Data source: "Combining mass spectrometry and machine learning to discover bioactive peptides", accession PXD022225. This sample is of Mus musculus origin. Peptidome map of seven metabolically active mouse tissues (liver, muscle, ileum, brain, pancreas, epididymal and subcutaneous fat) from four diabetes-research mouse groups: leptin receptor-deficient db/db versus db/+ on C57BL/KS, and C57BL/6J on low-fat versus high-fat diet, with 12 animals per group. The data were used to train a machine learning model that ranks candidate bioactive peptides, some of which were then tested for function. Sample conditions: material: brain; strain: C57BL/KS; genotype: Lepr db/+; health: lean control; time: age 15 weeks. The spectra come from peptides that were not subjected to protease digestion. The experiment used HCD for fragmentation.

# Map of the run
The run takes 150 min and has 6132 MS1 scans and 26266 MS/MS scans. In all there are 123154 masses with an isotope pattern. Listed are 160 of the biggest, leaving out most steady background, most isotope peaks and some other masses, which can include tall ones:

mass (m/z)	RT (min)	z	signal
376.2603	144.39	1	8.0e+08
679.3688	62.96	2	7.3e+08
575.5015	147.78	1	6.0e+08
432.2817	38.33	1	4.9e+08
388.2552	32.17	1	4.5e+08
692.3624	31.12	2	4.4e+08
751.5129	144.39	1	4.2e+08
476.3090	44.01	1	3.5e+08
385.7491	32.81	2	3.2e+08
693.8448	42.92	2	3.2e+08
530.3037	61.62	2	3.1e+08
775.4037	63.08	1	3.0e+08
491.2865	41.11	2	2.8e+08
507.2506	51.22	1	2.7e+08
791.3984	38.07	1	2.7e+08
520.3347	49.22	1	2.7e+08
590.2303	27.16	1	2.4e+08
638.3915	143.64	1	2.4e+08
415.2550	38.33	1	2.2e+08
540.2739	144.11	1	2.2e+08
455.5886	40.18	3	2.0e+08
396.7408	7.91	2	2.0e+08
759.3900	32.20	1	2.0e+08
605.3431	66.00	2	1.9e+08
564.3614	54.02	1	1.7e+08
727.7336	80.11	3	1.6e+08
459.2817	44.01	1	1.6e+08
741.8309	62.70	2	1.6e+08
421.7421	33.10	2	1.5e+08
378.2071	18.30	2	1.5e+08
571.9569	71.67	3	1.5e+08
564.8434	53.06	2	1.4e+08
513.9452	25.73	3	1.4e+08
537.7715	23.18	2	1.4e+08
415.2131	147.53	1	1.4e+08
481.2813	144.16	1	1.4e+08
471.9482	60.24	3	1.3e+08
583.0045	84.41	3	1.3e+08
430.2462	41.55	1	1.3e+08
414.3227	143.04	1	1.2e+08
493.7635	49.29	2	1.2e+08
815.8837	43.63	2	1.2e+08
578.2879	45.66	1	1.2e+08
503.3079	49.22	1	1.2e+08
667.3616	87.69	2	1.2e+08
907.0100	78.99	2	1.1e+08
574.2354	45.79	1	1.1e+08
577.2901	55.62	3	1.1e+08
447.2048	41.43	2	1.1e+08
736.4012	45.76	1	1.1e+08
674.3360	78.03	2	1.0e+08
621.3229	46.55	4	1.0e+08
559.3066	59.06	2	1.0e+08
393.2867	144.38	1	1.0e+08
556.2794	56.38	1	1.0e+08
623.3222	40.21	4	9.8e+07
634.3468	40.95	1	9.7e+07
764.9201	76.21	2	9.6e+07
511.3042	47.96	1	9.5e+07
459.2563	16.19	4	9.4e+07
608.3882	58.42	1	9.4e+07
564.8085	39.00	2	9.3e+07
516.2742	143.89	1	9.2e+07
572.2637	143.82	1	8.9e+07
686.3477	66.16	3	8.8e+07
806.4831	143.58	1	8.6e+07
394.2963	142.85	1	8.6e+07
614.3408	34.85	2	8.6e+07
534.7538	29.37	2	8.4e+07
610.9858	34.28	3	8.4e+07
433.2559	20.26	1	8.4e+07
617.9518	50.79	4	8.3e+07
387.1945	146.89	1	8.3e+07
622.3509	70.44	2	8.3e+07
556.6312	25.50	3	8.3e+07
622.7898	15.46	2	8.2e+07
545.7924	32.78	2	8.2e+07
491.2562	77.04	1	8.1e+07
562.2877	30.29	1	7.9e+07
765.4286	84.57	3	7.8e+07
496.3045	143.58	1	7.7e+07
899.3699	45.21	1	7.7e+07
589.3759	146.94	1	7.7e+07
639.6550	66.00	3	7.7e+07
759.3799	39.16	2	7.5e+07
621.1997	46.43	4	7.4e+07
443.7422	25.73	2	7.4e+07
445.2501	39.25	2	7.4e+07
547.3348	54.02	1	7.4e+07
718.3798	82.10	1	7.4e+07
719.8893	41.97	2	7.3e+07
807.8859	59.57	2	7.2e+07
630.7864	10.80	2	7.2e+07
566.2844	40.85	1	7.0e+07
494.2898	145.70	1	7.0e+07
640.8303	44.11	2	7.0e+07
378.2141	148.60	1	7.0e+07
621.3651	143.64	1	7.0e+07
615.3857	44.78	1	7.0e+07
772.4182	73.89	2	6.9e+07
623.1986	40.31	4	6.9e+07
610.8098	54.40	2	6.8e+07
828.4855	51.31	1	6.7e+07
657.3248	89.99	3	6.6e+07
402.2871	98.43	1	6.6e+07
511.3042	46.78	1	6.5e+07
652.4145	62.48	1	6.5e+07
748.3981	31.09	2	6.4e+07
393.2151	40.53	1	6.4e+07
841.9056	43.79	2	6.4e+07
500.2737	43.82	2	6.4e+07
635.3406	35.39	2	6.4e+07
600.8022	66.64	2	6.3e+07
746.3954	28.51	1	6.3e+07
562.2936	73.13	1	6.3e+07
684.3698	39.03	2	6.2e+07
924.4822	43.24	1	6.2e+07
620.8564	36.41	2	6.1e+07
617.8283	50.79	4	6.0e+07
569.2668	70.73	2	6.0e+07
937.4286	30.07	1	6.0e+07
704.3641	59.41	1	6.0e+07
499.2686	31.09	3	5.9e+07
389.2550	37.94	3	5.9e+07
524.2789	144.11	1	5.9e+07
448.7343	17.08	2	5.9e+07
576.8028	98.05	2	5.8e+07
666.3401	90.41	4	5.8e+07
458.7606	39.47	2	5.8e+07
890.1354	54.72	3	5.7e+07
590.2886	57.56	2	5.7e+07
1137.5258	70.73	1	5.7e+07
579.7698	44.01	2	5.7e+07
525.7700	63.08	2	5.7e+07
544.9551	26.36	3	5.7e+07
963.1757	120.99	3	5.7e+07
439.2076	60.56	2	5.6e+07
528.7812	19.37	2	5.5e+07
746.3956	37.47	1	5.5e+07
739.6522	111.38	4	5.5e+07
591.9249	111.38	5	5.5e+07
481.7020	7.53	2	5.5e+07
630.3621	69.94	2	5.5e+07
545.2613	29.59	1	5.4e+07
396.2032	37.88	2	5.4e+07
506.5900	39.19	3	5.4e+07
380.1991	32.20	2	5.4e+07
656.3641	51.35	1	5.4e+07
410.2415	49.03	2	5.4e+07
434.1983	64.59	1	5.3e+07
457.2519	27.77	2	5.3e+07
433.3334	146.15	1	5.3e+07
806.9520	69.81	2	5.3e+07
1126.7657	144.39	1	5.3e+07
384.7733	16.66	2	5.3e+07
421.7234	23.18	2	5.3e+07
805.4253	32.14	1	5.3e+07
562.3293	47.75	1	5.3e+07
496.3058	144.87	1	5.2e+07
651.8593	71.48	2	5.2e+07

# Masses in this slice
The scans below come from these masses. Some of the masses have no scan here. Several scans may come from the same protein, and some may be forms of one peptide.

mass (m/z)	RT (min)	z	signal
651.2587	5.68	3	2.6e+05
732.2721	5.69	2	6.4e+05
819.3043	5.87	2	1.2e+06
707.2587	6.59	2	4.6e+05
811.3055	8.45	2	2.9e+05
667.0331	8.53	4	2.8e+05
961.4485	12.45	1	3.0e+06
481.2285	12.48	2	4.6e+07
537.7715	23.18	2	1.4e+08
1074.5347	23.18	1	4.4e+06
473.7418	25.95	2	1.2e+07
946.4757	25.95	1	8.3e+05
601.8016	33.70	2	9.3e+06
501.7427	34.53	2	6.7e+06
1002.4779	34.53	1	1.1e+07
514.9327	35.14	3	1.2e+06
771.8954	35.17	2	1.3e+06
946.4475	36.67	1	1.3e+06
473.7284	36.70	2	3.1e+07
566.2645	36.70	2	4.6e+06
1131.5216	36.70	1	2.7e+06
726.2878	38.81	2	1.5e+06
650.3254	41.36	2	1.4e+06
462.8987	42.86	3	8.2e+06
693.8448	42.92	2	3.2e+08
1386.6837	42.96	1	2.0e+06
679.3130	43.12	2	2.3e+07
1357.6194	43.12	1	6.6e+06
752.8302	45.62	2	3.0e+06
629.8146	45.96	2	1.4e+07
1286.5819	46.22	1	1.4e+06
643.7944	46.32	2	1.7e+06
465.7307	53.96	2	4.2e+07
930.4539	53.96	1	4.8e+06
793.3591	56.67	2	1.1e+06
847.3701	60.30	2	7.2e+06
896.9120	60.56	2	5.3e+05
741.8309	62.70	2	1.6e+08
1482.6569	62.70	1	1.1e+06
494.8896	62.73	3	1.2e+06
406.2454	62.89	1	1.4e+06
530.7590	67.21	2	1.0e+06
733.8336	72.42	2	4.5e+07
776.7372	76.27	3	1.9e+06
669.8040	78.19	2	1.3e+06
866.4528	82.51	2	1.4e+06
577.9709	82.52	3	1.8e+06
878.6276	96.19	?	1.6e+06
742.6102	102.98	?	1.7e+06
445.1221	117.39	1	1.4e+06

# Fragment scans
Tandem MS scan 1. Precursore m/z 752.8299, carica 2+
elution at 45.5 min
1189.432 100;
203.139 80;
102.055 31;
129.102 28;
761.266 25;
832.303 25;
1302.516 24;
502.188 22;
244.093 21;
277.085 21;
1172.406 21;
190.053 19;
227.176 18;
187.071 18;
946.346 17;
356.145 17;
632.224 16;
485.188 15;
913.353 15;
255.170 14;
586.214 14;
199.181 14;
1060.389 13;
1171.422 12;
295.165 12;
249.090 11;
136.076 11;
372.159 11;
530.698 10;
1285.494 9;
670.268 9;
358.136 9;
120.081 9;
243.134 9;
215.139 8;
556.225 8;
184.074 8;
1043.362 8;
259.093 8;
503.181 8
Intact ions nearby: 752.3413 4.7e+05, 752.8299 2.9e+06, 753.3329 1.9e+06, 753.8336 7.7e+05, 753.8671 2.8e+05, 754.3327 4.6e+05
What it could be:
1. M(ox)EPEEEANGGEILA | 99%
Source protein: Proenkephalin-A (Penk, P22005)
Peak labels: 102.055 [immonium E] | 187.071 [int(GE)] | 199.181 [int(IL-CO)] | 203.139 [y2+] | 215.139 [int(EI-CO)] | 227.176 [int(IL)] | 243.134 [int(EI)] | 244.093 [int(GGE)] | 249.090 [a2+] | 259.093 [int(EE)] | 277.085 [b2+] | 356.145 [int(EPE)] | 358.136 [int(NGGE)] | 485.188 [int(EPEE)] | 503.181 [b4+] | 556.225 [int(PEEEA)] | 632.224 [b5+] | 670.268 [int(PEEEAN)] | 761.266 [b6+] | 832.303 [b7+] | 946.346 [b8+] | 1043.362 [b10-NH3+] | 1060.389 [b10+] | 1171.422 [b11-H2O+] | 1172.406 [b11-NH3+] | 1189.432 [b11+] | 1285.494 [b12-NH3+] | 1302.516 [b12+]

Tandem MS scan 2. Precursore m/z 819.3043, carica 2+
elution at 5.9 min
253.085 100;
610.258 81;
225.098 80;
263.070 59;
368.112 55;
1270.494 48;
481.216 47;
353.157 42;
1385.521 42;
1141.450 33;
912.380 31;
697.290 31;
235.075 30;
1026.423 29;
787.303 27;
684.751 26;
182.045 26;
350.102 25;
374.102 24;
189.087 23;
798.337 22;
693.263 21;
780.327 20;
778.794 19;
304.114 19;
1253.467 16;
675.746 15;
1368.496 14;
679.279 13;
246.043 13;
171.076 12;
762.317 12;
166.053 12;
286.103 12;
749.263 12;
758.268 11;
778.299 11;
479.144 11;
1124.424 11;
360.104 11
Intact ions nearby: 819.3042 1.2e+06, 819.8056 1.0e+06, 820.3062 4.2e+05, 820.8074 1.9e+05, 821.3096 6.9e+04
What it could be:
1. SHQQESTNNDEDM(ox)S | 99%
Source protein: Proenkephalin-A (Penk, P22005)
Peak labels: 189.087 [y2-CH4SO+] | 225.098 [b2+] | 235.075 [y2-H2O+] | 253.085 [y2+] | 263.070 [int(DM(ox))] | 304.114 [y3-CH4SO+] | 350.102 [y3-H2O+] | 353.157 [b3+] | 360.104 [int(DED)] | 368.112 [y3+] | 479.144 [y4-H2O+] | 481.216 [b4+] | 610.258 [b5+] | 679.279 [b6-H2O+] | 684.751 [b12-NH3++] | 693.263 [b12++] | 697.290 [b6+] | 758.268 [b13-NH3++] | 780.327 [b7-H2O+] | 787.303 [precursor-CH4SO++] | 798.337 [b7+] | 912.380 [b8+] | 1026.423 [b9+] | 1124.424 [b10-NH3+] | 1141.450 [b10+] | 1253.467 [b11-NH3+] | 1270.494 [b11+] | 1368.496 [b12-NH3+] | 1385.521 [b12+]

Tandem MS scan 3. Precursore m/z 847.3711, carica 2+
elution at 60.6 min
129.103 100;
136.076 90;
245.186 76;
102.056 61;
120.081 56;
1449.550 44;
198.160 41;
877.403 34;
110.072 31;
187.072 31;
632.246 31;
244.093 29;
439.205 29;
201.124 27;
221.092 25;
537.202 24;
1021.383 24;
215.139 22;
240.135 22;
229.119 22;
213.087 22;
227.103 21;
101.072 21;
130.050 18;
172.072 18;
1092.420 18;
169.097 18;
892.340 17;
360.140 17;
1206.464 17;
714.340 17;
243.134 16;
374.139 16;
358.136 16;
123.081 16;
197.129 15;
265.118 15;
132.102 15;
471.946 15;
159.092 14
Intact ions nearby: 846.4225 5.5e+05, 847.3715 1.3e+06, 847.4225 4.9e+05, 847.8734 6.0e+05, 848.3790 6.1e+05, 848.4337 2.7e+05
What it could be:
1. YPM(ox)EPEEEANGGEIL | 99%
Source protein: Proenkephalin-A (Penk, P22005)
Peak labels: 102.056 [immonium E] | 132.102 [y1+] | 136.076 [immonium Y] | 244.093 [int(GGE)] | 245.186 [y2+] | 358.136 [int(NGGE)] | 374.139 [int(PM(ox)E)] | 537.202 [b4+] | 892.340 [b7+] | 1021.383 [b8+] | 1092.420 [b9+] | 1206.464 [b10+] | 1449.550 [b13+]

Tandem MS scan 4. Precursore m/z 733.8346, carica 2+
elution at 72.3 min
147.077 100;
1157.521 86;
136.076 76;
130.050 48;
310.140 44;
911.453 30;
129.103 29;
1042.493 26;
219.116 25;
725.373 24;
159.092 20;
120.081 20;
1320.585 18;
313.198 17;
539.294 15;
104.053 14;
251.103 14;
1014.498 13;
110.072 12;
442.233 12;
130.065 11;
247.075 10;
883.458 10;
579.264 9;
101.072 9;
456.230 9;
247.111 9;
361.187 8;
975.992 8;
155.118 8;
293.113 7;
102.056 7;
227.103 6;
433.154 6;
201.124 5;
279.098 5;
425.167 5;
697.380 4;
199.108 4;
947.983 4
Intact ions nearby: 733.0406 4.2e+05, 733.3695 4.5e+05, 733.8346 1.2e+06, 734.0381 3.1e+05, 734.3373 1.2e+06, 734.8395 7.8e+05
What it could be:
1. VGRPEWWMDYQ | 99%
Source protein: Proenkephalin-A (Penk, P22005)
Peak labels: 101.072 [immonium Q] | 102.056 [immonium E] | 104.053 [immonium M] | 129.103 [a2+] | 130.050 [y1-NH3+] | 136.076 [immonium Y] | 147.077 [y1+] | 159.092 [immonium W] | 199.108 [int(PE-CO)] | 227.103 [int(PE)] | 247.075 [int(MD)] | 251.103 [int(DY-CO)] | 279.098 [int(DY)] | 293.113 [y2-NH3+] | 310.140 [y2+] | 313.198 [b3+] | 425.167 [y3+] | 433.154 [int(WMD)] | 456.230 [b7++] | 539.294 [b5+] | 579.264 [b9++] | 697.380 [a6+] | 725.373 [b6+] | 883.458 [a7+] | 911.453 [b7+] | 1014.498 [a8+] | 1042.493 [b8+] | 1157.521 [b9+] | 1320.585 [b10+]

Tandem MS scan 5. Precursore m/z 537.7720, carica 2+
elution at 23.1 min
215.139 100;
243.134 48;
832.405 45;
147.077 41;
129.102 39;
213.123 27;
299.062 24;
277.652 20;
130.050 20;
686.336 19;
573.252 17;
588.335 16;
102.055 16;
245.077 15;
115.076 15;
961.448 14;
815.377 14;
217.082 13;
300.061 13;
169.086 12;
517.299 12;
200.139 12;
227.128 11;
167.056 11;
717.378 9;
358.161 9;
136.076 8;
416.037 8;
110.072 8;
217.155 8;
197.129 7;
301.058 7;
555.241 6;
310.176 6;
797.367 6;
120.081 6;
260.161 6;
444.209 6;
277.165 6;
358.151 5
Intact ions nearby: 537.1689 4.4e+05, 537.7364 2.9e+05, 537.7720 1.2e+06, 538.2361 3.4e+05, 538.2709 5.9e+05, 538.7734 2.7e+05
What it could be:
1. LEDEAKELQ | 99%
Source protein: Proenkephalin-A (Penk, P22005)
Peak labels: 102.055 [immonium E] | 130.050 [y1-NH3+] | 147.077 [y1+] | 200.139 [int(AK)] | 215.139 [a2+] | 217.082 [int(ED-CO)] | 243.134 [b2+] | 245.077 [int(ED)] | 260.161 [y2+] | 358.161 [b3+] | 444.209 [int(DEAK)] | 517.299 [y4+] | 588.335 [y5+] | 686.336 [b6+] | 717.378 [y6+] | 797.367 [b7-H2O+] | 815.377 [b7+] | 832.405 [y7+] | 961.448 [y8+]

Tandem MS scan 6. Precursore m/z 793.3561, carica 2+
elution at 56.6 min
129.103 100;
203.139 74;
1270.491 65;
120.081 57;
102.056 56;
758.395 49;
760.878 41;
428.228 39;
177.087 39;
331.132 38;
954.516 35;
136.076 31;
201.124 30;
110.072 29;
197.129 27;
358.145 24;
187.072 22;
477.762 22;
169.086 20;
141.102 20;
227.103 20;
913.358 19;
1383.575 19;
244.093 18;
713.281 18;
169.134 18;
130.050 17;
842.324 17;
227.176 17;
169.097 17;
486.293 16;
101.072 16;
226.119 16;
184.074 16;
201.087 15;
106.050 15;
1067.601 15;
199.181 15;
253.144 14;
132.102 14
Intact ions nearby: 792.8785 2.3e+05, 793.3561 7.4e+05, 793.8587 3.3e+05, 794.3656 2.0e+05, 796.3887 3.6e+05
Compared with scan 1, this peptide measures about 81.05 Da heavier. Shared peaks include scan 1's y2+. Moved by the same mass: that scan's b2+ to 358.145 (b3+ here), b5+ to 713.281 (b6+ here), b6+ to 842.324 (b7+ here), b7+ to 913.358 (b8+ here), b11+ to 1270.491 (b12+ here).
What it could be:
1. PMEPEEEANGGEILA | 90%
Source protein: Proenkephalin-A (Penk, P22005)
Peak labels: 102.056 [immonium E] | 203.139 [y2+] | 244.093 [int(GGE)] | 358.145 [b3+] | 713.281 [b6+] | 842.324 [b7+] | 913.358 [b8+] | 1270.491 [b12+] | 1383.575 [b13+]

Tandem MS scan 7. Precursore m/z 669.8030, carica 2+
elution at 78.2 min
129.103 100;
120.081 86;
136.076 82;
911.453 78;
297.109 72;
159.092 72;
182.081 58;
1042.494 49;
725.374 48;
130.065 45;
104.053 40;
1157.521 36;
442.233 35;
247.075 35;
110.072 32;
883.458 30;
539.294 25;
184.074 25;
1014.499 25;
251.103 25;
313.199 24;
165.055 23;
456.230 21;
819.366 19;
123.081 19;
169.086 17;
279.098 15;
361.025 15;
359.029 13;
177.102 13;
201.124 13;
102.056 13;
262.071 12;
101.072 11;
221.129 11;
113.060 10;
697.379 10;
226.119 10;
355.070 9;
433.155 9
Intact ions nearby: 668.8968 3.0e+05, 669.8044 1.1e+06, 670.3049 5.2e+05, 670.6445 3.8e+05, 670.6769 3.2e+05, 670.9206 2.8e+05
Compared with scan 4, this peptide measures about 128.06 Da lighter. Recurring here: that scan's b3+, b5+, b6+, b7+, b7++, b8+ and b9+. Shifted by that mass: scan 4's y2+ to 182.081 (y1+ here), y3+ to 297.109 (y2+ here).
What it could be:
1. VGRPEWWMDY | 99%
Source protein: Proenkephalin-A (Penk, P22005)
Peak labels: 102.056 [immonium E] | 104.053 [immonium M] | 129.103 [a2+] | 136.076 [immonium Y] | 159.092 [immonium W] | 182.081 [y1+] | 247.075 [int(MD)] | 279.098 [y2-H2O+] | 297.109 [y2+] | 313.199 [b3+] | 433.155 [int(WMD)] | 456.230 [b7++] | 539.294 [b5+] | 697.379 [a6+] | 725.374 [b6+] | 883.458 [a7+] | 911.453 [b7+] | 1014.499 [a8+] | 1042.494 [b8+] | 1157.521 [b9+]

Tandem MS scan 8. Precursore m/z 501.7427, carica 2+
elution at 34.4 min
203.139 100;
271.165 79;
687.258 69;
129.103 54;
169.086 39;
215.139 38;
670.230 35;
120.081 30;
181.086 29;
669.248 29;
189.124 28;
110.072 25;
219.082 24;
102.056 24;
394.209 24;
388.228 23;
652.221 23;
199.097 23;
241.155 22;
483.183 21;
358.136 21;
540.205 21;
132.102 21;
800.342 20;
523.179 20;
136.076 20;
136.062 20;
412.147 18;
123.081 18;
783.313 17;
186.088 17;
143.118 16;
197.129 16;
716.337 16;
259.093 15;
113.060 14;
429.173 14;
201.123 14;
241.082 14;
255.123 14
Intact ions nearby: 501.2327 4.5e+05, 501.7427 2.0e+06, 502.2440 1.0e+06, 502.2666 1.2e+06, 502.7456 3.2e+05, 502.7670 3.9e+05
Against scan 6, the neutral mass is about 583.23 Da lighter. The peaks in common include scan 6's y2+. Shifted by that mass: that scan's b7+ to 259.093 (b2+ here), b12+ to 687.258 (b7+ here), b13+ to 800.342 (b8+ here).
What it could be:
1. EEANGGEILA | 90%
Source protein: Proenkephalin-A (Penk, P22005)
Peak labels: 102.056 [a1+] | 203.139 [y2+] | 241.082 [b2-H2O+] | 259.093 [b2+] | 358.136 [int(NGGE)] | 483.183 [b5-H2O+] | 540.205 [b6-H2O+] | 669.248 [b7-H2O+] | 670.230 [b7-NH3+] | 687.258 [b7+] | 783.313 [b8-NH3+] | 800.342 [b8+]

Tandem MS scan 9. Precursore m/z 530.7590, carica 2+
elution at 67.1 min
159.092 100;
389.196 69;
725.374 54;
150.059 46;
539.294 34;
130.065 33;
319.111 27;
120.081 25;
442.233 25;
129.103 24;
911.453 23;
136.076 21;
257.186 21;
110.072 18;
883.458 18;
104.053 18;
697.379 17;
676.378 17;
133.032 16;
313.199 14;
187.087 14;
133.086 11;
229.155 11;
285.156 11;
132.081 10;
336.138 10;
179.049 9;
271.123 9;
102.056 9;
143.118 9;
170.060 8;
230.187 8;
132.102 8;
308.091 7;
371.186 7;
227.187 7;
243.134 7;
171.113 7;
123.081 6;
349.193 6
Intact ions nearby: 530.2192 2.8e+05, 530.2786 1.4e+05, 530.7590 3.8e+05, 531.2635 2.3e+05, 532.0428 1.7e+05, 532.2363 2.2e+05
Relative to scan 7, the neutral mass is about 278.09 Da lighter. The peaks in common include scan 7's b3+, b5+, b6+ and b7+.
What it could be:
1. VGRPEWWM | 85%
2. another sequence or form | 15%
Source protein: Proenkephalin-A (Penk, P22005)
Peak labels: 102.056 [immonium E] | 104.053 [immonium M] | 129.103 [a2+] | 150.059 [y1+] | 159.092 [immonium W] | 313.199 [b3+] | 336.138 [y2+] | 539.294 [b5+] | 697.379 [a6+] | 725.374 [b6+] | 883.458 [a7+] | 911.453 [b7+]

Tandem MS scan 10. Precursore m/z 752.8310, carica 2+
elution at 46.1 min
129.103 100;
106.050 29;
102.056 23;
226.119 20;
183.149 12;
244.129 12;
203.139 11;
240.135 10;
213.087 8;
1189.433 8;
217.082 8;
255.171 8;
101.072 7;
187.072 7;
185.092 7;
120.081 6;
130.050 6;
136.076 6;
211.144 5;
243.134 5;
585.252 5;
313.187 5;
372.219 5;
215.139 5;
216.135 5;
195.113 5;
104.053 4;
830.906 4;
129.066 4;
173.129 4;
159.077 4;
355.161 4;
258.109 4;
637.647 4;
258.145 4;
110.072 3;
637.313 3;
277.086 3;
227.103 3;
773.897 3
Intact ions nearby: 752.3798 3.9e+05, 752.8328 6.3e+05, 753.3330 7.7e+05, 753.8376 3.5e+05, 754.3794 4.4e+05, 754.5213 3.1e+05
The same precursor as scan 1. Shared peaks include that scan's b2+, b11+ and y2+.
What it could be:
1. M(ox)EPEEEANGGEILA | 60%
2. another sequence or form | 40%
Source protein: Proenkephalin-A (Penk, P22005), if the peptide is right
Peak labels: 102.056 [immonium E] | 104.053 [immonium M] | 203.139 [y2+] | 213.087 [b2-CH4SO+] | 277.086 [b2+] | 1189.433 [b11+]

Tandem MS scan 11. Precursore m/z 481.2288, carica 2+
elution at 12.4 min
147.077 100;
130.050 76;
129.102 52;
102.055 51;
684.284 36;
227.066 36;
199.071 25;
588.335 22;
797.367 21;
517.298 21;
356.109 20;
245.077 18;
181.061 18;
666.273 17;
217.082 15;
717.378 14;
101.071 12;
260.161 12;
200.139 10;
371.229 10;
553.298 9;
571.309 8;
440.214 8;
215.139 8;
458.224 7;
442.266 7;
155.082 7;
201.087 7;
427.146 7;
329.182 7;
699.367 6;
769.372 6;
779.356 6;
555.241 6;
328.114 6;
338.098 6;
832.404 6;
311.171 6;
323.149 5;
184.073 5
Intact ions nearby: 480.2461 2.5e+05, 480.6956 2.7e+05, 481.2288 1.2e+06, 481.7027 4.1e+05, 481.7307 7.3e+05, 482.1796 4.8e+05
Compared with scan 5, this peptide measures about 113.09 Da lighter. The peaks in common include that scan's y1+, y2+, y4+, y5+, y6+ and y7+. Shifted by that mass: that scan's b3+ to 245.077 (b2+ here).
What it could be:
1. EDEAKELQ | 99%
Source protein: Proenkephalin-A (Penk, P22005)
Peak labels: 101.071 [immonium Q] | 102.055 [a1+] | 130.050 [y1-NH3+] | 147.077 [y1+] | 200.139 [int(AK)] | 201.087 [int(EA)] | 217.082 [a2+] | 227.066 [b2-H2O+] | 245.077 [b2+] | 260.161 [y2+] | 311.171 [int(EAK-H2O)] | 329.182 [int(EAK)] | 356.109 [b3-H2O+] | 371.229 [int(KEL)] | 427.146 [b4-H2O+] | 442.266 [int(AKEL)] | 458.224 [int(EAKE)] | 517.298 [y4+] | 555.241 [b5-H2O+] | 571.309 [y5-NH3+] | 588.335 [y5+] | 684.284 [b6-H2O+] | 699.367 [y6-H2O+] | 717.378 [y6+] | 797.367 [b7-H2O+] | 832.404 [y7+]

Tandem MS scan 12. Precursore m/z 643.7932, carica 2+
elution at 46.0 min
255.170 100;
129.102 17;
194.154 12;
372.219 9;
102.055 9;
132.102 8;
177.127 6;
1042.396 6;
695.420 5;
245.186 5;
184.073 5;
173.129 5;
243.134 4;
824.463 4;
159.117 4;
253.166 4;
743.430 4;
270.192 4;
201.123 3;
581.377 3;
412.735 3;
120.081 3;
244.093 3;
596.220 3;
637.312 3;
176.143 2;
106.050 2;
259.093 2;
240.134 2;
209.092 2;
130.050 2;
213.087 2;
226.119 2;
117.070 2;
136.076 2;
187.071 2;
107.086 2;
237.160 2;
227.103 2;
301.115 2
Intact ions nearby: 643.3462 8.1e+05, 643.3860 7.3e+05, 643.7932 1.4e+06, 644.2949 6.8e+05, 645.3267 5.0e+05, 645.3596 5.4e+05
Against scan 3, the neutral mass is about 407.16 Da lighter. The peaks in common include that scan's y1+ and y2+. Moved by the same mass: that scan's b13+ to 1042.396 (b10+ here).
What it could be:
1. EPEEEANGGEIL | 90%
Source protein: Proenkephalin-A (Penk, P22005)
Peak labels: 102.055 [a1+] | 132.102 [y1+] | 209.092 [b2-H2O+] | 227.103 [b2+] | 245.186 [y2+] | 596.220 [b5-H2O+] | 1042.396 [b10+]

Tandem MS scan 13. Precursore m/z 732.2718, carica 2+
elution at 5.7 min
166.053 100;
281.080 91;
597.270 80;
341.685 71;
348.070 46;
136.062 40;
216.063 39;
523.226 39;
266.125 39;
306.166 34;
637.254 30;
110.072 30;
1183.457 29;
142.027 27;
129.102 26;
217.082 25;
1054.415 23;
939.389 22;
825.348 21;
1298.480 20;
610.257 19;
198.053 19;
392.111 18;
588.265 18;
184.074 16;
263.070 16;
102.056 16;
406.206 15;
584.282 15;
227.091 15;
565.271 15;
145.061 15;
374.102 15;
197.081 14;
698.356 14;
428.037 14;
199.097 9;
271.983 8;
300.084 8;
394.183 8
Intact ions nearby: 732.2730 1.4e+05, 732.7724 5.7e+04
What it could be:
1. HQQESTNNDEDM(ox) | 99%
Source protein: Proenkephalin-A (Penk, P22005)
Peak labels: 102.056 [immonium E] | 110.072 [immonium H] | 166.053 [y1+] | 217.082 [y2-CH4SO+] | 263.070 [y2-H2O+] | 266.125 [b2+] | 281.080 [y2+] | 392.111 [y3-H2O+] | 394.183 [b3+] | 523.226 [b4+] | 610.257 [b5+] | 825.348 [b7+] | 939.389 [b8+] | 1054.415 [b9+] | 1183.457 [b10+] | 1298.480 [b11+]

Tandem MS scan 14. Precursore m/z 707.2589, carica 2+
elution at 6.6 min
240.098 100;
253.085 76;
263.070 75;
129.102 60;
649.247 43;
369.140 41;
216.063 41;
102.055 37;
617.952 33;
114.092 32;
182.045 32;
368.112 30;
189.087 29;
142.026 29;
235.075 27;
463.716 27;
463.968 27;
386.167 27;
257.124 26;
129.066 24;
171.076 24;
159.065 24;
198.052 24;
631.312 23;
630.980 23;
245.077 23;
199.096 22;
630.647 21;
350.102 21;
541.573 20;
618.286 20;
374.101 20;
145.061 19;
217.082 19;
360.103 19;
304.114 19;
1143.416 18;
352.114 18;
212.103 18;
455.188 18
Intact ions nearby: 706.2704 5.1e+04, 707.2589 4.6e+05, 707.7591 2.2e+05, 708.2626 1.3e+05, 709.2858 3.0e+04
Against scan 2, the neutral mass is about 224.09 Da lighter. Recurring here: scan 2's y2+ and y3+. Shifted by that mass: scan 2's b4+ to 257.124 (b2+ here), b5+ to 386.167 (b3+ here).
What it could be:
1. QQESTNNDEDM(ox)S | 90%
Source protein: Proenkephalin-A (Penk, P22005)
Peak labels: 102.055 [immonium E] | 189.087 [y2-CH4SO+] | 235.075 [y2-H2O+] | 240.098 [b2-NH3+] | 253.085 [y2+] | 257.124 [b2+] | 304.114 [y3-CH4SO+] | 350.102 [y3-H2O+] | 360.103 [int(DED)] | 368.112 [y3+] | 369.140 [b3-NH3+] | 386.167 [b3+] | 455.188 [b4-H2O+] | 1143.416 [b10-H2O+]

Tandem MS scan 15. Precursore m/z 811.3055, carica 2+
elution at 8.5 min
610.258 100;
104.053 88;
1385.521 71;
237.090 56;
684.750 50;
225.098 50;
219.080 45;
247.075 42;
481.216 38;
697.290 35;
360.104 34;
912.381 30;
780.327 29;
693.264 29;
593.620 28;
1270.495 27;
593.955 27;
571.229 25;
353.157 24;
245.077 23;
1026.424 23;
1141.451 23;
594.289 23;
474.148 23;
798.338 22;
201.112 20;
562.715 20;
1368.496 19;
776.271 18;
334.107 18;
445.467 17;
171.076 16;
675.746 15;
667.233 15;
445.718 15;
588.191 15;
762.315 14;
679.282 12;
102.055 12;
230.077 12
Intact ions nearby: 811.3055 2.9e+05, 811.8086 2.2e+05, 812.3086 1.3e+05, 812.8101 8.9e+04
Compared with scan 2, the neutral mass is about 16.00 Da lighter. Recurring here: that scan's b6+, b7+, b8+, b9+, b10+, b11+, b12+ and b12++. Moved by the same mass: that scan's y2+ to 237.090.
What it could be:
1. SHQQESTNNDEDMS | 99%
Source protein: Proenkephalin-A (Penk, P22005)
Peak labels: 102.055 [immonium E] | 104.053 [immonium M] | 219.080 [y2-H2O+] | 225.098 [b2+] | 230.077 [int(ND)] | 237.090 [y2+] | 245.077 [int(DE)] | 247.075 [int(DM)] | 334.107 [y3-H2O+] | 353.157 [b3+] | 360.104 [int(DED)] | 474.148 [int(NDED)] | 481.216 [b4+] | 562.715 [b10-NH3++] | 571.229 [b10++] | 610.258 [b5+] | 679.282 [b6-H2O+] | 684.750 [b12-NH3++] | 693.264 [b12++] | 697.290 [b6+] | 780.327 [b7-H2O+] | 798.338 [b7+] | 912.381 [b8+] | 1026.424 [b9+] | 1141.451 [b10+] | 1270.495 [b11+] | 1368.496 [b12-NH3+] | 1385.521 [b12+]

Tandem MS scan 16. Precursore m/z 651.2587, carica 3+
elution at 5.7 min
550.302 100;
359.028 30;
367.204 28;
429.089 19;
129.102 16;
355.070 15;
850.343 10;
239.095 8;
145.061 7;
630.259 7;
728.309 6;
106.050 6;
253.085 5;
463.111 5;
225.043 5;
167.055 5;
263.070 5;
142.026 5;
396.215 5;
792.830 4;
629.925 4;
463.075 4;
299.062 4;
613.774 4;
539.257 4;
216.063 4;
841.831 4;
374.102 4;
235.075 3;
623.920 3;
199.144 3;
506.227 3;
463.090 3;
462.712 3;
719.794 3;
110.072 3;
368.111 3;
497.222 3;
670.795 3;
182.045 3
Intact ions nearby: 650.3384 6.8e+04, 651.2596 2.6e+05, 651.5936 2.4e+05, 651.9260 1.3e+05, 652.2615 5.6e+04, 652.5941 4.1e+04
Relative to scan 2, the neutral mass is about 314.16 Da heavier. Recurring here: scan 2's y2+ and y3+. Shifted by that mass, divided by the ion's charge: scan 2's b2+ to 539.257 (b5+ here), b12++ to 850.343 (b15++ here).
What it could be:
1. AKDSHQQESTNNDEDM(ox)S | 99%
Source protein: Proenkephalin-A (Penk, P22005)
Peak labels: 106.050 [y1+] | 110.072 [immonium H] | 235.075 [y2-H2O+] | 253.085 [y2+] | 368.111 [y3+] | 462.712 [b8++] | 497.222 [b9-H2O++] | 506.227 [b9++] | 539.257 [b5+] | 613.774 [b11++] | 629.925 [precursor-CH4SO+++] | 630.259 [precursor-CH4SO+++ iso1] | 670.795 [b12++] | 719.794 [b13-NH3++] | 728.309 [b13++] | 792.830 [b14++] | 841.831 [b15-NH3++] | 850.343 [b15++]

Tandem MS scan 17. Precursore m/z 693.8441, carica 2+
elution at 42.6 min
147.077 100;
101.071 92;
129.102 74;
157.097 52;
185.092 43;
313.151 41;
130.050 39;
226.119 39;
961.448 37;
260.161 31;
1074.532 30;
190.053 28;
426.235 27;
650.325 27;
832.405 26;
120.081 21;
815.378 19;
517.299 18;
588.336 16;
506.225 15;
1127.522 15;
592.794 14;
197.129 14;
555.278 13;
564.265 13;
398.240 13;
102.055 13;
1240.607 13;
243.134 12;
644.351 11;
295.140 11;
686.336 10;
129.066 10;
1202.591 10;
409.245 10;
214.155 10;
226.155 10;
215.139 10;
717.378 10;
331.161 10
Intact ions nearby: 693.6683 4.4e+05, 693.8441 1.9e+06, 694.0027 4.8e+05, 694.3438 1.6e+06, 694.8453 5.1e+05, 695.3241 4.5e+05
Relative to scan 5, the neutral mass is about 312.14 Da heavier. Shared peaks include that scan's y1+, y2+, y4+, y5+, y6+, y7+ and y8+. Shifted by that mass: that scan's b2+ to 555.278 (b5+ here), b7+ to 1127.522 (b10+ here).
What it could be:
1. SPQLEDEAKELQ | 99%
Source protein: Proenkephalin-A (Penk, P22005)
Peak labels: 101.071 [immonium Q] | 102.055 [immonium E] | 129.066 [y1-H2O+] | 130.050 [y1-NH3+] | 147.077 [y1+] | 157.097 [a2+] | 185.092 [b2+] | 226.119 [int(PQ)] | 243.134 [y2-NH3+] | 260.161 [y2+] | 295.140 [b3-H2O+] | 313.151 [b3+] | 398.240 [a4+] | 426.235 [b4+] | 517.299 [y4+] | 555.278 [b5+] | 564.265 [b10++] | 588.336 [y5+] | 592.794 [y10-H2O++] | 650.325 [y11++] | 717.378 [y6+] | 815.378 [y7-NH3+] | 832.405 [y7+] | 961.448 [y8+] | 1074.532 [y9+] | 1127.522 [b10+] | 1202.591 [y10+] | 1240.607 [b11+]

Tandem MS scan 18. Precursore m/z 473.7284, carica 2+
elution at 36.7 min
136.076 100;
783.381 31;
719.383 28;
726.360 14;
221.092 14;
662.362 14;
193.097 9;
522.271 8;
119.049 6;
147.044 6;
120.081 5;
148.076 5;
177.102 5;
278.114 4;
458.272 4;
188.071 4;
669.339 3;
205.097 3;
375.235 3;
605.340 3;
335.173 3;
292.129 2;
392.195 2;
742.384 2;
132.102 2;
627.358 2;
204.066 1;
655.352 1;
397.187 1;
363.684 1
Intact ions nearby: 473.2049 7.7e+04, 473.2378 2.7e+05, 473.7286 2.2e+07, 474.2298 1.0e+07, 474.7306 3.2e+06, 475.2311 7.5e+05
What it could be:
1. YGGFM(ox)RSL | 99%
Source protein: Proenkephalin-A (Penk, P22005)
Peak labels: 120.081 [immonium F] | 132.102 [y1+] | 136.076 [immonium Y] | 177.102 [int(GF-CO)] | 193.097 [a2+] | 205.097 [int(GF)] | 221.092 [b2+] | 278.114 [b3+] | 335.173 [y5++] | 363.684 [y6++] | 375.235 [y3+] | 392.195 [y7++] | 458.272 [y4-CH4SO+] | 522.271 [y4+] | 605.340 [y5-CH4SO+] | 662.362 [y6-CH4SO+] | 669.339 [y5+] | 719.383 [y7-CH4SO+] | 726.360 [y6+] | 783.381 [y7+]

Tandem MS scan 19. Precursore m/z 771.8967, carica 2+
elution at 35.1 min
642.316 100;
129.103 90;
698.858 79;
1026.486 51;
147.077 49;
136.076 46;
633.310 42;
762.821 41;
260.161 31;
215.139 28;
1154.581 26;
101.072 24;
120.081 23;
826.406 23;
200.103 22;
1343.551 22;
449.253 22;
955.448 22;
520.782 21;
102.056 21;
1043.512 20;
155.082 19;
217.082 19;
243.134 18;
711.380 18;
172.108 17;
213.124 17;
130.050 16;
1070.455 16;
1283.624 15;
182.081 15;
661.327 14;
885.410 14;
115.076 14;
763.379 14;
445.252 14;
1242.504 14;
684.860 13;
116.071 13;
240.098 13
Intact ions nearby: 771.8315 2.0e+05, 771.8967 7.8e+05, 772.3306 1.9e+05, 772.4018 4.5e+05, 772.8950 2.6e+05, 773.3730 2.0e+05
Relative to scan 17, the neutral mass is about 156.11 Da heavier. Recurring here: that scan's y1+ and y2+. Shifted by that mass, divided by the ion's charge: that scan's b5+ to 711.380 (b6+ here), b10+ to 1283.624 (b11+ here), b10++ to 642.316 (b11++ here).
What it could be:
1. RSPQLEDEAKELQ | 99%
Source protein: Proenkephalin-A (Penk, P22005)
Peak labels: 101.072 [immonium Q] | 102.056 [immonium E] | 130.050 [y1-NH3+] | 147.077 [y1+] | 243.134 [y2-NH3+] | 260.161 [y2+] | 633.310 [b11-H2O++] | 642.316 [b11++] | 698.858 [b12++] | 711.380 [b6+] | 763.379 [precursor-NH3++] | 826.406 [b7+] | 955.448 [b8+] | 1026.486 [b9+] | 1154.581 [b10+] | 1283.624 [b11+]

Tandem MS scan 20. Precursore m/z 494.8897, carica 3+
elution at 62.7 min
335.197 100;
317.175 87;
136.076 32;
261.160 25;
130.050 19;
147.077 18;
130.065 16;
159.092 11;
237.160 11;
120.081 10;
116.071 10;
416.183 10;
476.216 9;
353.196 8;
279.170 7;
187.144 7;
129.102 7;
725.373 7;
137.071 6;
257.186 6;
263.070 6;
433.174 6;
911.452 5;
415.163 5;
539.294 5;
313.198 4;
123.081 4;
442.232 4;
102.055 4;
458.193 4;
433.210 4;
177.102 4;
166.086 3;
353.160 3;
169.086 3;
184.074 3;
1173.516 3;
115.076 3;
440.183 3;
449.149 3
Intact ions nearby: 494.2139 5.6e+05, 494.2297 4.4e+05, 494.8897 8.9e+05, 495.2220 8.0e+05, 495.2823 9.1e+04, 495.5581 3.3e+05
Against scan 4, the neutral mass is about 15.99 Da heavier. Recurring here: scan 4's b3+, b5+, b6+, b7+ and y1+. Shifted by that mass: scan 4's b9+ to 1173.516.
What it could be:
1. VGRPEWWM(ox)DYQ | 99%
Source protein: Proenkephalin-A (Penk, P22005)
Peak labels: 102.055 [immonium E] | 129.102 [a2+] | 130.050 [y1-NH3+] | 136.076 [immonium Y] | 147.077 [y1+] | 159.092 [immonium W] | 313.198 [b3+] | 449.149 [int(WM(ox)D)] | 539.294 [b5+] | 725.373 [b6+] | 911.452 [b7+] | 1173.516 [b9+]

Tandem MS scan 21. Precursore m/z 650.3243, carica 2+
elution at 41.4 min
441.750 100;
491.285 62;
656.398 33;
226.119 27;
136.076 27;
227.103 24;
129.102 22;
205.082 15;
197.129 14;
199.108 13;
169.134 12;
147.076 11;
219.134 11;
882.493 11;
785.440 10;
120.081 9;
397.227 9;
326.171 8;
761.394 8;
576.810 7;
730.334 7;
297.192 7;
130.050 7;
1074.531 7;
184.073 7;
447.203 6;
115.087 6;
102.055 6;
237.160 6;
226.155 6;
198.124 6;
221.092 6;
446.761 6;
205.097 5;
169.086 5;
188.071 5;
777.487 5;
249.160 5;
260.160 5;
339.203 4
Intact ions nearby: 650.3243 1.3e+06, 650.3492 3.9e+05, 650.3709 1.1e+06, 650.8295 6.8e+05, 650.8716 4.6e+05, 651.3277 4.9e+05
Relative to scan 17, the neutral mass is about 87.04 Da lighter. Shared peaks include scan 17's y1+, y2+ and y9+. Shifted by that mass: scan 17's b4+ to 339.203 (b3+ here).
What it could be:
1. PQLEDEAKELQ | 90%
Source protein: Proenkephalin-A (Penk, P22005)
Peak labels: 102.055 [immonium E] | 130.050 [y1-NH3+] | 147.076 [y1+] | 198.124 [a2+] | 226.119 [b2+] | 260.160 [y2+] | 339.203 [b3+] | 1074.531 [y9+]

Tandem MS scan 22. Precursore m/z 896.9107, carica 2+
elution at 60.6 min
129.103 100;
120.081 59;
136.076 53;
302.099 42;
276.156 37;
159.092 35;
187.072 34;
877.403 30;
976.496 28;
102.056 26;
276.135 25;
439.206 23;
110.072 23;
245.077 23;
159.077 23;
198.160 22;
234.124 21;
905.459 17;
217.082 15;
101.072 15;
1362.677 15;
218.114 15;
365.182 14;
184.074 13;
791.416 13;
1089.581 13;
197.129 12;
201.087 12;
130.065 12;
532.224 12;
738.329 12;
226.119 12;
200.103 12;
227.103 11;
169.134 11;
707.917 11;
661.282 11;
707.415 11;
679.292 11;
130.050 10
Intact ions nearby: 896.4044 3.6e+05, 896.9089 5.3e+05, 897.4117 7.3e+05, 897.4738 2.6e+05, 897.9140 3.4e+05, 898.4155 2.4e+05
What it could be:
1. DADEGDTLANSSDLLKE | 99%
Source protein: Proenkephalin-A (Penk, P22005)
Peak labels: 102.056 [immonium E] | 130.050 [y1-H2O+] | 159.077 [a2+] | 187.072 [b2+] | 276.156 [y2+] | 302.099 [b3+] | 791.416 [y7+] | 905.459 [y8+] | 976.496 [y9+] | 1089.581 [y10+] | 1362.677 [y13+]

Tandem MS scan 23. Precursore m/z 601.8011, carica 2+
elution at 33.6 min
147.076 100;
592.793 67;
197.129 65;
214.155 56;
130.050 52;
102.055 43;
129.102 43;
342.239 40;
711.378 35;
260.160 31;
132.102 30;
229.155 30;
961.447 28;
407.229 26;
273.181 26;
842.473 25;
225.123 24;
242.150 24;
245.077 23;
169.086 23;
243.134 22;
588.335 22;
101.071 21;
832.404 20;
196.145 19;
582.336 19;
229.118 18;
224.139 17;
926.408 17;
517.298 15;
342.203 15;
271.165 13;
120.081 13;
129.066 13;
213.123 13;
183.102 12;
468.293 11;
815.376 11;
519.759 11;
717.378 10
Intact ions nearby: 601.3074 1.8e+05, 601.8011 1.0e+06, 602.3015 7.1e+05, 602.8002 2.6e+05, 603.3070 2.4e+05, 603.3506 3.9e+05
Relative to scan 21, the neutral mass is about 97.05 Da lighter. The peaks in common include scan 21's y1+ and y2+. Moved by the same mass: scan 21's b3+ to 242.150 (b2+ here).
What it could be:
1. QLEDEAKELQ | 99%
Source protein: Proenkephalin-A (Penk, P22005)
Peak labels: 101.071 [a1+] | 102.055 [immonium E] | 129.066 [y1-H2O+] | 130.050 [y1-NH3+] | 147.076 [y1+] | 214.155 [a2+] | 224.139 [b2-H2O+] | 225.123 [b2-NH3+] | 242.150 [b2+] | 243.134 [y2-NH3+] | 245.077 [int(ED)] | 260.160 [y2+] | 517.298 [y4+] | 519.759 [b9-H2O++] | 588.335 [y5+] | 592.793 [precursor-H2O++] | 717.378 [y6+] | 815.376 [y7-NH3+] | 832.404 [y7+] | 926.408 [b8-NH3+] | 961.447 [y8+]

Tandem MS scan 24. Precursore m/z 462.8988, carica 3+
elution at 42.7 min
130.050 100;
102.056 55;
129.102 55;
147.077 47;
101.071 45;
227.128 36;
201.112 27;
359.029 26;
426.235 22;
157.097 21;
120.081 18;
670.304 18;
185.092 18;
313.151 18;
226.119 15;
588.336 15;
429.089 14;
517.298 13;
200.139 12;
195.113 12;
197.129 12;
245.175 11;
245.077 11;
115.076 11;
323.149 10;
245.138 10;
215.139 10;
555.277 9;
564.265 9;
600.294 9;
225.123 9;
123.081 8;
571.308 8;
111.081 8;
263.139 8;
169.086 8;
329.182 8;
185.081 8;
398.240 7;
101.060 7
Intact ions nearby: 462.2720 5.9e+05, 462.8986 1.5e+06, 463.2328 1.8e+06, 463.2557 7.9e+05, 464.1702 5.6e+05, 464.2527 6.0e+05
Same neutral mass as scan 17, at another charge and at about the same time. Recurring here: that scan's b2+, b3+, b4+, b5+, b10++, y1+, y4+ and y5+.
What it could be:
1. SPQLEDEAKELQ | 99%
Source protein: Proenkephalin-A (Penk, P22005)
Peak labels: 101.071 [immonium Q] | 102.056 [immonium E] | 130.050 [y1-NH3+] | 147.077 [y1+] | 157.097 [a2+] | 185.092 [b2+] | 313.151 [b3+] | 329.182 [int(EAK)] | 398.240 [a4+] | 426.235 [b4+] | 517.298 [y4+] | 555.277 [b5+] | 564.265 [b10++] | 571.308 [y5-NH3+] | 588.336 [y5+] | 670.304 [b6+]

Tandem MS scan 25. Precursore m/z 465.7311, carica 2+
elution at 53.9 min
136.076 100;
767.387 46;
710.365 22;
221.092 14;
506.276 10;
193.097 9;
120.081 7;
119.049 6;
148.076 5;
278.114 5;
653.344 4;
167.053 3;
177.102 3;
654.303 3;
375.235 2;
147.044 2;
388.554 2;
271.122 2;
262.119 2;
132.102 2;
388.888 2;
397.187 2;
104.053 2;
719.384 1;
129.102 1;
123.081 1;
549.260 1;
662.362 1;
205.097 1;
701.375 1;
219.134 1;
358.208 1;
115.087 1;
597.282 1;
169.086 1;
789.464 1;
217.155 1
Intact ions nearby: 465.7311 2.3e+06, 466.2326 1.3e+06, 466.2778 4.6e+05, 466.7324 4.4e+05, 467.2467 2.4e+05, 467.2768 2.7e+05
Compared with scan 18, this peptide measures about 15.99 Da lighter. The peaks in common include that scan's b2+, b3+, y1+ and y3+. Moved by the same mass: scan 18's y4+ to 506.276, y5+ to 653.344, y6+ to 710.365, y7+ to 767.387.
What it could be:
1. YGGFMRSL | 99%
Source protein: Proenkephalin-A (Penk, P22005)
Peak labels: 104.053 [immonium M] | 120.081 [immonium F] | 132.102 [y1+] | 136.076 [immonium Y] | 177.102 [int(GF-CO)] | 193.097 [a2+] | 205.097 [int(GF)] | 219.134 [y2+] | 221.092 [b2+] | 262.119 [int(GGF)] | 278.114 [b3+] | 358.208 [y3-NH3+] | 375.235 [y3+] | 506.276 [y4+] | 653.344 [y5+] | 710.365 [y6+] | 767.387 [y7+]

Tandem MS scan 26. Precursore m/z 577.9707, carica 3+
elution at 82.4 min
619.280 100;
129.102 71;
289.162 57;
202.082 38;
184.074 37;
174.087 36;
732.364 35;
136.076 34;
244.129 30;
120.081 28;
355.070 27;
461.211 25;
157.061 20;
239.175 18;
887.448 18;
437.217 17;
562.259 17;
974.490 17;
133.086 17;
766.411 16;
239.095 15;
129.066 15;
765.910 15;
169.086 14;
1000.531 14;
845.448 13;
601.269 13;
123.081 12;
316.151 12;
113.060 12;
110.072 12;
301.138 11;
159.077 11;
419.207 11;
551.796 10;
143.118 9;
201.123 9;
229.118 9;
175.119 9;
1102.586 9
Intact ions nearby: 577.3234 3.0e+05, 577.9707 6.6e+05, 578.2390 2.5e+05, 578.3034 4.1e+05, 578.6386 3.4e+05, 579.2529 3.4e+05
What it could be:
1. NSSDLLKELLGTGDNR | 99%
Source protein: Proenkephalin-A (Penk, P22005)
Peak labels: 159.077 [int(GT)] | 174.087 [a2+] | 175.119 [y1+] | 184.074 [b2-H2O+] | 201.123 [int(DL-CO)] | 202.082 [b2+] | 229.118 [int(DL)] | 289.162 [y2+] | 301.138 [y6-H2O++] | 316.151 [int(SDL)] | 461.211 [y4+] | 551.796 [y10++] | 562.259 [y5+] | 601.269 [y6-H2O+] | 619.280 [y6+] | 732.364 [y7+] | 765.910 [y14++] | 766.411 [y14++ iso1] | 845.448 [y8+] | 887.448 [b8+] | 974.490 [y9+] | 1000.531 [b9+] | 1102.586 [y10+]

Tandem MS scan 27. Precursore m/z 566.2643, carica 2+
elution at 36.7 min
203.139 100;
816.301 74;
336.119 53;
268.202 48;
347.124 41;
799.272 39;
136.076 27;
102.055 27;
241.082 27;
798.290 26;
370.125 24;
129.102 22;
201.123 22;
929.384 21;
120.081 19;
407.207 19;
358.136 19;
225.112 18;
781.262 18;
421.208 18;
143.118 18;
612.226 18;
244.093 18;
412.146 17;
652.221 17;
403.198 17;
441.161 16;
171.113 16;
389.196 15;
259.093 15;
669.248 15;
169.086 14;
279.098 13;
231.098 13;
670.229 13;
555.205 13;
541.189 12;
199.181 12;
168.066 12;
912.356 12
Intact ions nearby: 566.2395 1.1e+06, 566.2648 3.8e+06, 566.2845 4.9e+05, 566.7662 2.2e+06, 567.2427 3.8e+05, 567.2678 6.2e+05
Compared with scan 8, this peptide measures about 129.04 Da heavier. Shared peaks include that scan's b2+ and y2+. Shifted by that mass: scan 8's b7+ to 816.301 (b8+ here), b8+ to 929.384 (b9+ here).
What it could be:
1. EEEANGGEILA | 90%
Source protein: Proenkephalin-A (Penk, P22005)
Peak labels: 102.055 [a1+] | 203.139 [y2+] | 231.098 [a2+] | 241.082 [b2-H2O+] | 244.093 [int(GGE)] | 259.093 [b2+] | 358.136 [int(NGGE)] | 370.125 [b3-H2O+] | 441.161 [b4-H2O+] | 555.205 [b5-H2O+] | 612.226 [b6-H2O+] | 669.248 [b7-H2O+] | 670.229 [b7-NH3+] | 798.290 [b8-H2O+] | 799.272 [b8-NH3+] | 816.301 [b8+] | 912.356 [b9-NH3+] | 929.384 [b9+]

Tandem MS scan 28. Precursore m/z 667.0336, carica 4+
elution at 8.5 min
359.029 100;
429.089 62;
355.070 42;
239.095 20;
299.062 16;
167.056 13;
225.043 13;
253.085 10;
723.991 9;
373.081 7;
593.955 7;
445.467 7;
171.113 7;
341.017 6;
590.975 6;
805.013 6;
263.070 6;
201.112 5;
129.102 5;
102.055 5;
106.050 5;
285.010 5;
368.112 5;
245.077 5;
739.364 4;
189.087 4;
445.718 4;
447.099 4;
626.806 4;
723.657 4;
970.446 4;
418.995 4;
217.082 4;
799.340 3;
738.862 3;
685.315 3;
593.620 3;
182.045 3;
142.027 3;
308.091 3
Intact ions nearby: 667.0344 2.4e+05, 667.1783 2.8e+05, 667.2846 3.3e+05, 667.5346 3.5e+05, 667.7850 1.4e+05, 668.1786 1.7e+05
Against scan 16, this peptide measures about 713.35 Da heavier. Shared peaks include scan 16's y1+, y2+ and y3+. Shifted by that mass, divided by the ion's charge: that scan's b11++ to 970.446 (b18++ here).
What it could be:
1. LGTGDNRAKDSHQQESTNNDEDM(ox)S | 90%
Source protein: Proenkephalin-A (Penk, P22005)
Peak labels: 102.055 [immonium E] | 106.050 [y1+] | 171.113 [b2+] | 189.087 [y2-CH4SO+] | 253.085 [y2+] | 368.112 [y3+] | 626.806 [b12++] | 685.315 [b19+++] | 723.657 [b20+++] | 723.991 [b20+++ iso1] | 805.013 [b22+++] | 970.446 [b18++]

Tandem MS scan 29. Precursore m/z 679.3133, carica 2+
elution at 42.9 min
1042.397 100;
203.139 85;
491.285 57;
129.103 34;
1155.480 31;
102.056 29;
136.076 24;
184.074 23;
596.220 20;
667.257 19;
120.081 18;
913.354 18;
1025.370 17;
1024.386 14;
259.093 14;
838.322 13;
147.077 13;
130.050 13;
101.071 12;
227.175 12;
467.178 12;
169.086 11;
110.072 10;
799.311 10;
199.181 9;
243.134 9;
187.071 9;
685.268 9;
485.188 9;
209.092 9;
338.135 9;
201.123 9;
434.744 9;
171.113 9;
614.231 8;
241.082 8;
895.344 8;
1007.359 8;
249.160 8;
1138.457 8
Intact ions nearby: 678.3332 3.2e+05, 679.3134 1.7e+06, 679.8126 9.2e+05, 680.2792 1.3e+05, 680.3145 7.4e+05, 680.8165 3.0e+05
Relative to scan 27, this peptide measures about 226.10 Da heavier. Shared peaks include scan 27's y2+. Shifted by that mass: scan 27's b2+ to 485.188 (b4+ here), b8+ to 1042.397 (b10+ here), b9+ to 1155.480 (b11+ here).
What it could be:
1. EPEEEANGGEILA | 99%
Source protein: Proenkephalin-A (Penk, P22005)
Peak labels: 102.056 [a1+] | 187.071 [int(GE)] | 199.181 [int(IL-CO)] | 203.139 [y2+] | 209.092 [b2-H2O+] | 227.175 [int(IL)] | 241.082 [int(EE-H2O)] | 243.134 [int(EI)] | 259.093 [int(EE)] | 338.135 [b3-H2O+] | 467.178 [b4-H2O+] | 485.188 [b4+] | 596.220 [b5-H2O+] | 614.231 [b5+] | 667.257 [b6-H2O+] | 685.268 [b6+] | 799.311 [b7+] | 838.322 [b8-H2O+] | 895.344 [b9-H2O+] | 913.354 [b9+] | 1024.386 [b10-H2O+] | 1025.370 [b10-NH3+] | 1042.397 [b10+] | 1138.457 [b11-NH3+] | 1155.480 [b11+]

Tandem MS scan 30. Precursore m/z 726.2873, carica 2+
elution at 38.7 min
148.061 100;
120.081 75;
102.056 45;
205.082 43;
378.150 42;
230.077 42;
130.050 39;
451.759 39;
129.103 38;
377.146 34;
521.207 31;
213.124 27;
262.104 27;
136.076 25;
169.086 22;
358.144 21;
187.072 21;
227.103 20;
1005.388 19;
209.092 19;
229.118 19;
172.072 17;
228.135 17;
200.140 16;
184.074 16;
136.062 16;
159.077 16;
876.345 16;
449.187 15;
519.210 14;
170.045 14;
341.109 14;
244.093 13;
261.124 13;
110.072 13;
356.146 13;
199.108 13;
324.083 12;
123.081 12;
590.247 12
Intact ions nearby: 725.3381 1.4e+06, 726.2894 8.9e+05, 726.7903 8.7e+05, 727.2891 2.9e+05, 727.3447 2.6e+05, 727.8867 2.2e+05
What it could be:
1. YPMEPEEEANGGE | 99%
Source protein: Proenkephalin-A (Penk, P22005)
Peak labels: 102.056 [immonium E] | 130.050 [y1-H2O+] | 136.076 [immonium Y] | 148.061 [y1+] | 187.072 [y2-H2O+] | 205.082 [y2+] | 244.093 [y3-H2O+] | 261.124 [b2+] | 262.104 [y3+] | 356.146 [int(EPE)] | 358.144 [int(PME)] | 521.207 [b4+] | 876.345 [b7+] | 1005.388 [b8+]

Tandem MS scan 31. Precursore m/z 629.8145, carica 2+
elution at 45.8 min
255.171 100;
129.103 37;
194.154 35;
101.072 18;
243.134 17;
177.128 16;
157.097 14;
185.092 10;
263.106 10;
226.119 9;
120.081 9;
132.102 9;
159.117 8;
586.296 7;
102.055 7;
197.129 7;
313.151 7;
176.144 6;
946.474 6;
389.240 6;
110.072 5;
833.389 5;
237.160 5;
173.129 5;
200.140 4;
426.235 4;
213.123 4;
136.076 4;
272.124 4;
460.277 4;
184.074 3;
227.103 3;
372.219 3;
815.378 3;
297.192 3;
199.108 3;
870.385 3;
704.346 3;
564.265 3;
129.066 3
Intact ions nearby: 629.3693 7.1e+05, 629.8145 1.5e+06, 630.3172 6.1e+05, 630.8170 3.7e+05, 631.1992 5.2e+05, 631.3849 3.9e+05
Against scan 17, this peptide measures about 128.06 Da lighter. Recurring here: that scan's b2+, b3+, b4+ and b10++. Shifted by that mass: scan 17's y2+ to 132.102 (y1+ here), y4+ to 389.240 (y3+ here), y5+ to 460.277 (y4+ here), y7+ to 704.346 (y6+ here), y8+ to 833.389 (y7+ here).
What it could be:
1. SPQLEDEAKEL | 99%
Source protein: Proenkephalin-A (Penk, P22005)
Peak labels: 101.072 [immonium Q] | 102.055 [immonium E] | 132.102 [y1+] | 157.097 [a2+] | 185.092 [b2+] | 243.134 [y2-H2O+] | 313.151 [b3+] | 389.240 [y3+] | 426.235 [b4+] | 460.277 [y4+] | 564.265 [b10++] | 586.296 [y10++] | 704.346 [y6+] | 815.378 [y7-H2O+] | 833.389 [y7+] | 870.385 [b8+] | 946.474 [y8+]

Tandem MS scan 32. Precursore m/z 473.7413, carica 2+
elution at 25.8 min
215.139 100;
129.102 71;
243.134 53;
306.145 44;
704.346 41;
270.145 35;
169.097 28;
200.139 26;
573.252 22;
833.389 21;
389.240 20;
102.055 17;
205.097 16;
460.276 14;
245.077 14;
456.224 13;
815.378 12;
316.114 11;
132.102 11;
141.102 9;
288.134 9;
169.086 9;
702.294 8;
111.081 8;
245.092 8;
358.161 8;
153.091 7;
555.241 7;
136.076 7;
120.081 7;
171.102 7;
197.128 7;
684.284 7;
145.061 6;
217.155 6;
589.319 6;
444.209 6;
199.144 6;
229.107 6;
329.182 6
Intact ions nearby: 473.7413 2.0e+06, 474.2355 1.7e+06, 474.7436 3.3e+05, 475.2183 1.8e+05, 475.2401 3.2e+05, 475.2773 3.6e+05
Against scan 5, the neutral mass is about 128.06 Da lighter. Shared peaks include that scan's b2+, b3+ and b7+. Shifted by that mass: scan 5's y2+ to 132.102 (y1+ here), y4+ to 389.240 (y3+ here), y5+ to 460.276 (y4+ here), y6+ to 589.319 (y5+ here), y7+ to 704.346 (y6+ here).
What it could be:
1. LEDEAKEL | 98%
Source protein: Proenkephalin-A (Penk, P22005)
Peak labels: 102.055 [immonium E] | 132.102 [y1+] | 215.139 [a2+] | 243.134 [b2+] | 316.114 [int(DEA)] | 329.182 [int(EAK)] | 358.161 [b3+] | 389.240 [y3+] | 444.209 [int(DEAK)] | 460.276 [y4+] | 589.319 [y5+] | 704.346 [y6+] | 815.378 [b7+] | 833.389 [y7+]

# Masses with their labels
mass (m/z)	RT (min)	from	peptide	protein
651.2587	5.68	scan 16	AKDSHQQESTNNDEDM(ox)S	Penk
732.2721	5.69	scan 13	HQQESTNNDEDM(ox)	Penk
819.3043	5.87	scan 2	SHQQESTNNDEDM(ox)S	Penk
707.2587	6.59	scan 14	QQESTNNDEDM(ox)S	Penk
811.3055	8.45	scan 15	SHQQESTNNDEDMS	Penk
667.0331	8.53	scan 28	LGTGDNRAKDSHQQESTNNDEDM(ox)S	Penk
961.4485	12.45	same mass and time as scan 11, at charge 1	EDEAKELQ	Penk
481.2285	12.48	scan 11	EDEAKELQ	Penk
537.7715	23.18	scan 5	LEDEAKELQ	Penk
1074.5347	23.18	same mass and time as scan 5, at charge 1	LEDEAKELQ	Penk
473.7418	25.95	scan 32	LEDEAKEL	Penk
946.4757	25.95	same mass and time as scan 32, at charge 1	LEDEAKEL	Penk
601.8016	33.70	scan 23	QLEDEAKELQ	Penk
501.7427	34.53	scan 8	EEANGGEILA	Penk
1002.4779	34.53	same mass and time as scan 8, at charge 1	EEANGGEILA	Penk
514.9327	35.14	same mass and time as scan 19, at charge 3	RSPQLEDEAKELQ	Penk
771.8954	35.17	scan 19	RSPQLEDEAKELQ	Penk
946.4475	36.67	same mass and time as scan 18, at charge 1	YGGFM(ox)RSL	Penk
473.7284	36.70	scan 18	YGGFM(ox)RSL	Penk
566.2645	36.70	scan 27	EEEANGGEILA	Penk
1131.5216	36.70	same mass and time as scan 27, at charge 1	EEEANGGEILA	Penk
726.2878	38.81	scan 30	YPMEPEEEANGGE	Penk
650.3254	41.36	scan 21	PQLEDEAKELQ	Penk
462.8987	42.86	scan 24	SPQLEDEAKELQ	Penk
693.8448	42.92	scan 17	SPQLEDEAKELQ	Penk
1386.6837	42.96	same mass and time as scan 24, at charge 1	SPQLEDEAKELQ	Penk
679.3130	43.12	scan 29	EPEEEANGGEILA	Penk
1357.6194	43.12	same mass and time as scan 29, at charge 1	EPEEEANGGEILA	Penk
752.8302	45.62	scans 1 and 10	M(ox)EPEEEANGGEILA	Penk
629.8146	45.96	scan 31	SPQLEDEAKEL	Penk
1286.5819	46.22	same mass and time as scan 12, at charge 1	EPEEEANGGEIL	Penk
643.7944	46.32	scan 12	EPEEEANGGEIL	Penk
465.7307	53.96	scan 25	YGGFMRSL	Penk
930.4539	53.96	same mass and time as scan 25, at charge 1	YGGFMRSL	Penk
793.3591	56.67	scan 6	PMEPEEEANGGEILA	Penk
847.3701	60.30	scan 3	YPM(ox)EPEEEANGGEIL	Penk
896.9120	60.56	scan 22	DADEGDTLANSSDLLKE	Penk
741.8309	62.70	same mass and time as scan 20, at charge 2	VGRPEWWM(ox)DYQ	Penk
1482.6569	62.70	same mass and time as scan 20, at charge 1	VGRPEWWM(ox)DYQ	Penk
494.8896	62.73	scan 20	VGRPEWWM(ox)DYQ	Penk
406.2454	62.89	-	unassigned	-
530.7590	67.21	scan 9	VGRPEWWM	Penk
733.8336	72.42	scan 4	VGRPEWWMDYQ	Penk
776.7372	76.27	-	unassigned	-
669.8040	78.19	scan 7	VGRPEWWMDY	Penk
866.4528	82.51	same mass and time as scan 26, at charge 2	NSSDLLKELLGTGDNR	Penk
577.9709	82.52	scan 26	NSSDLLKELLGTGDNR	Penk
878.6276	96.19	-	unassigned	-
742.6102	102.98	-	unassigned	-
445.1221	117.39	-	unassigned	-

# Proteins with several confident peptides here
- Scans 1, 2, 3, 4, 5, 6, 7, 8, 9, 11, 12, 13, 14, 15, 16, 17, 18, 19, 20, 21, 22, 23, 24, 25, 26, 27, 28, 29, 30, 31 and 32: 27 peptides of Proenkephalin-A (Penk, P22005). These scans cover residues 118-133, 143-184, 187-194, 196-208 and 218-228 of its 268 residues. Scan 10 may belong here too.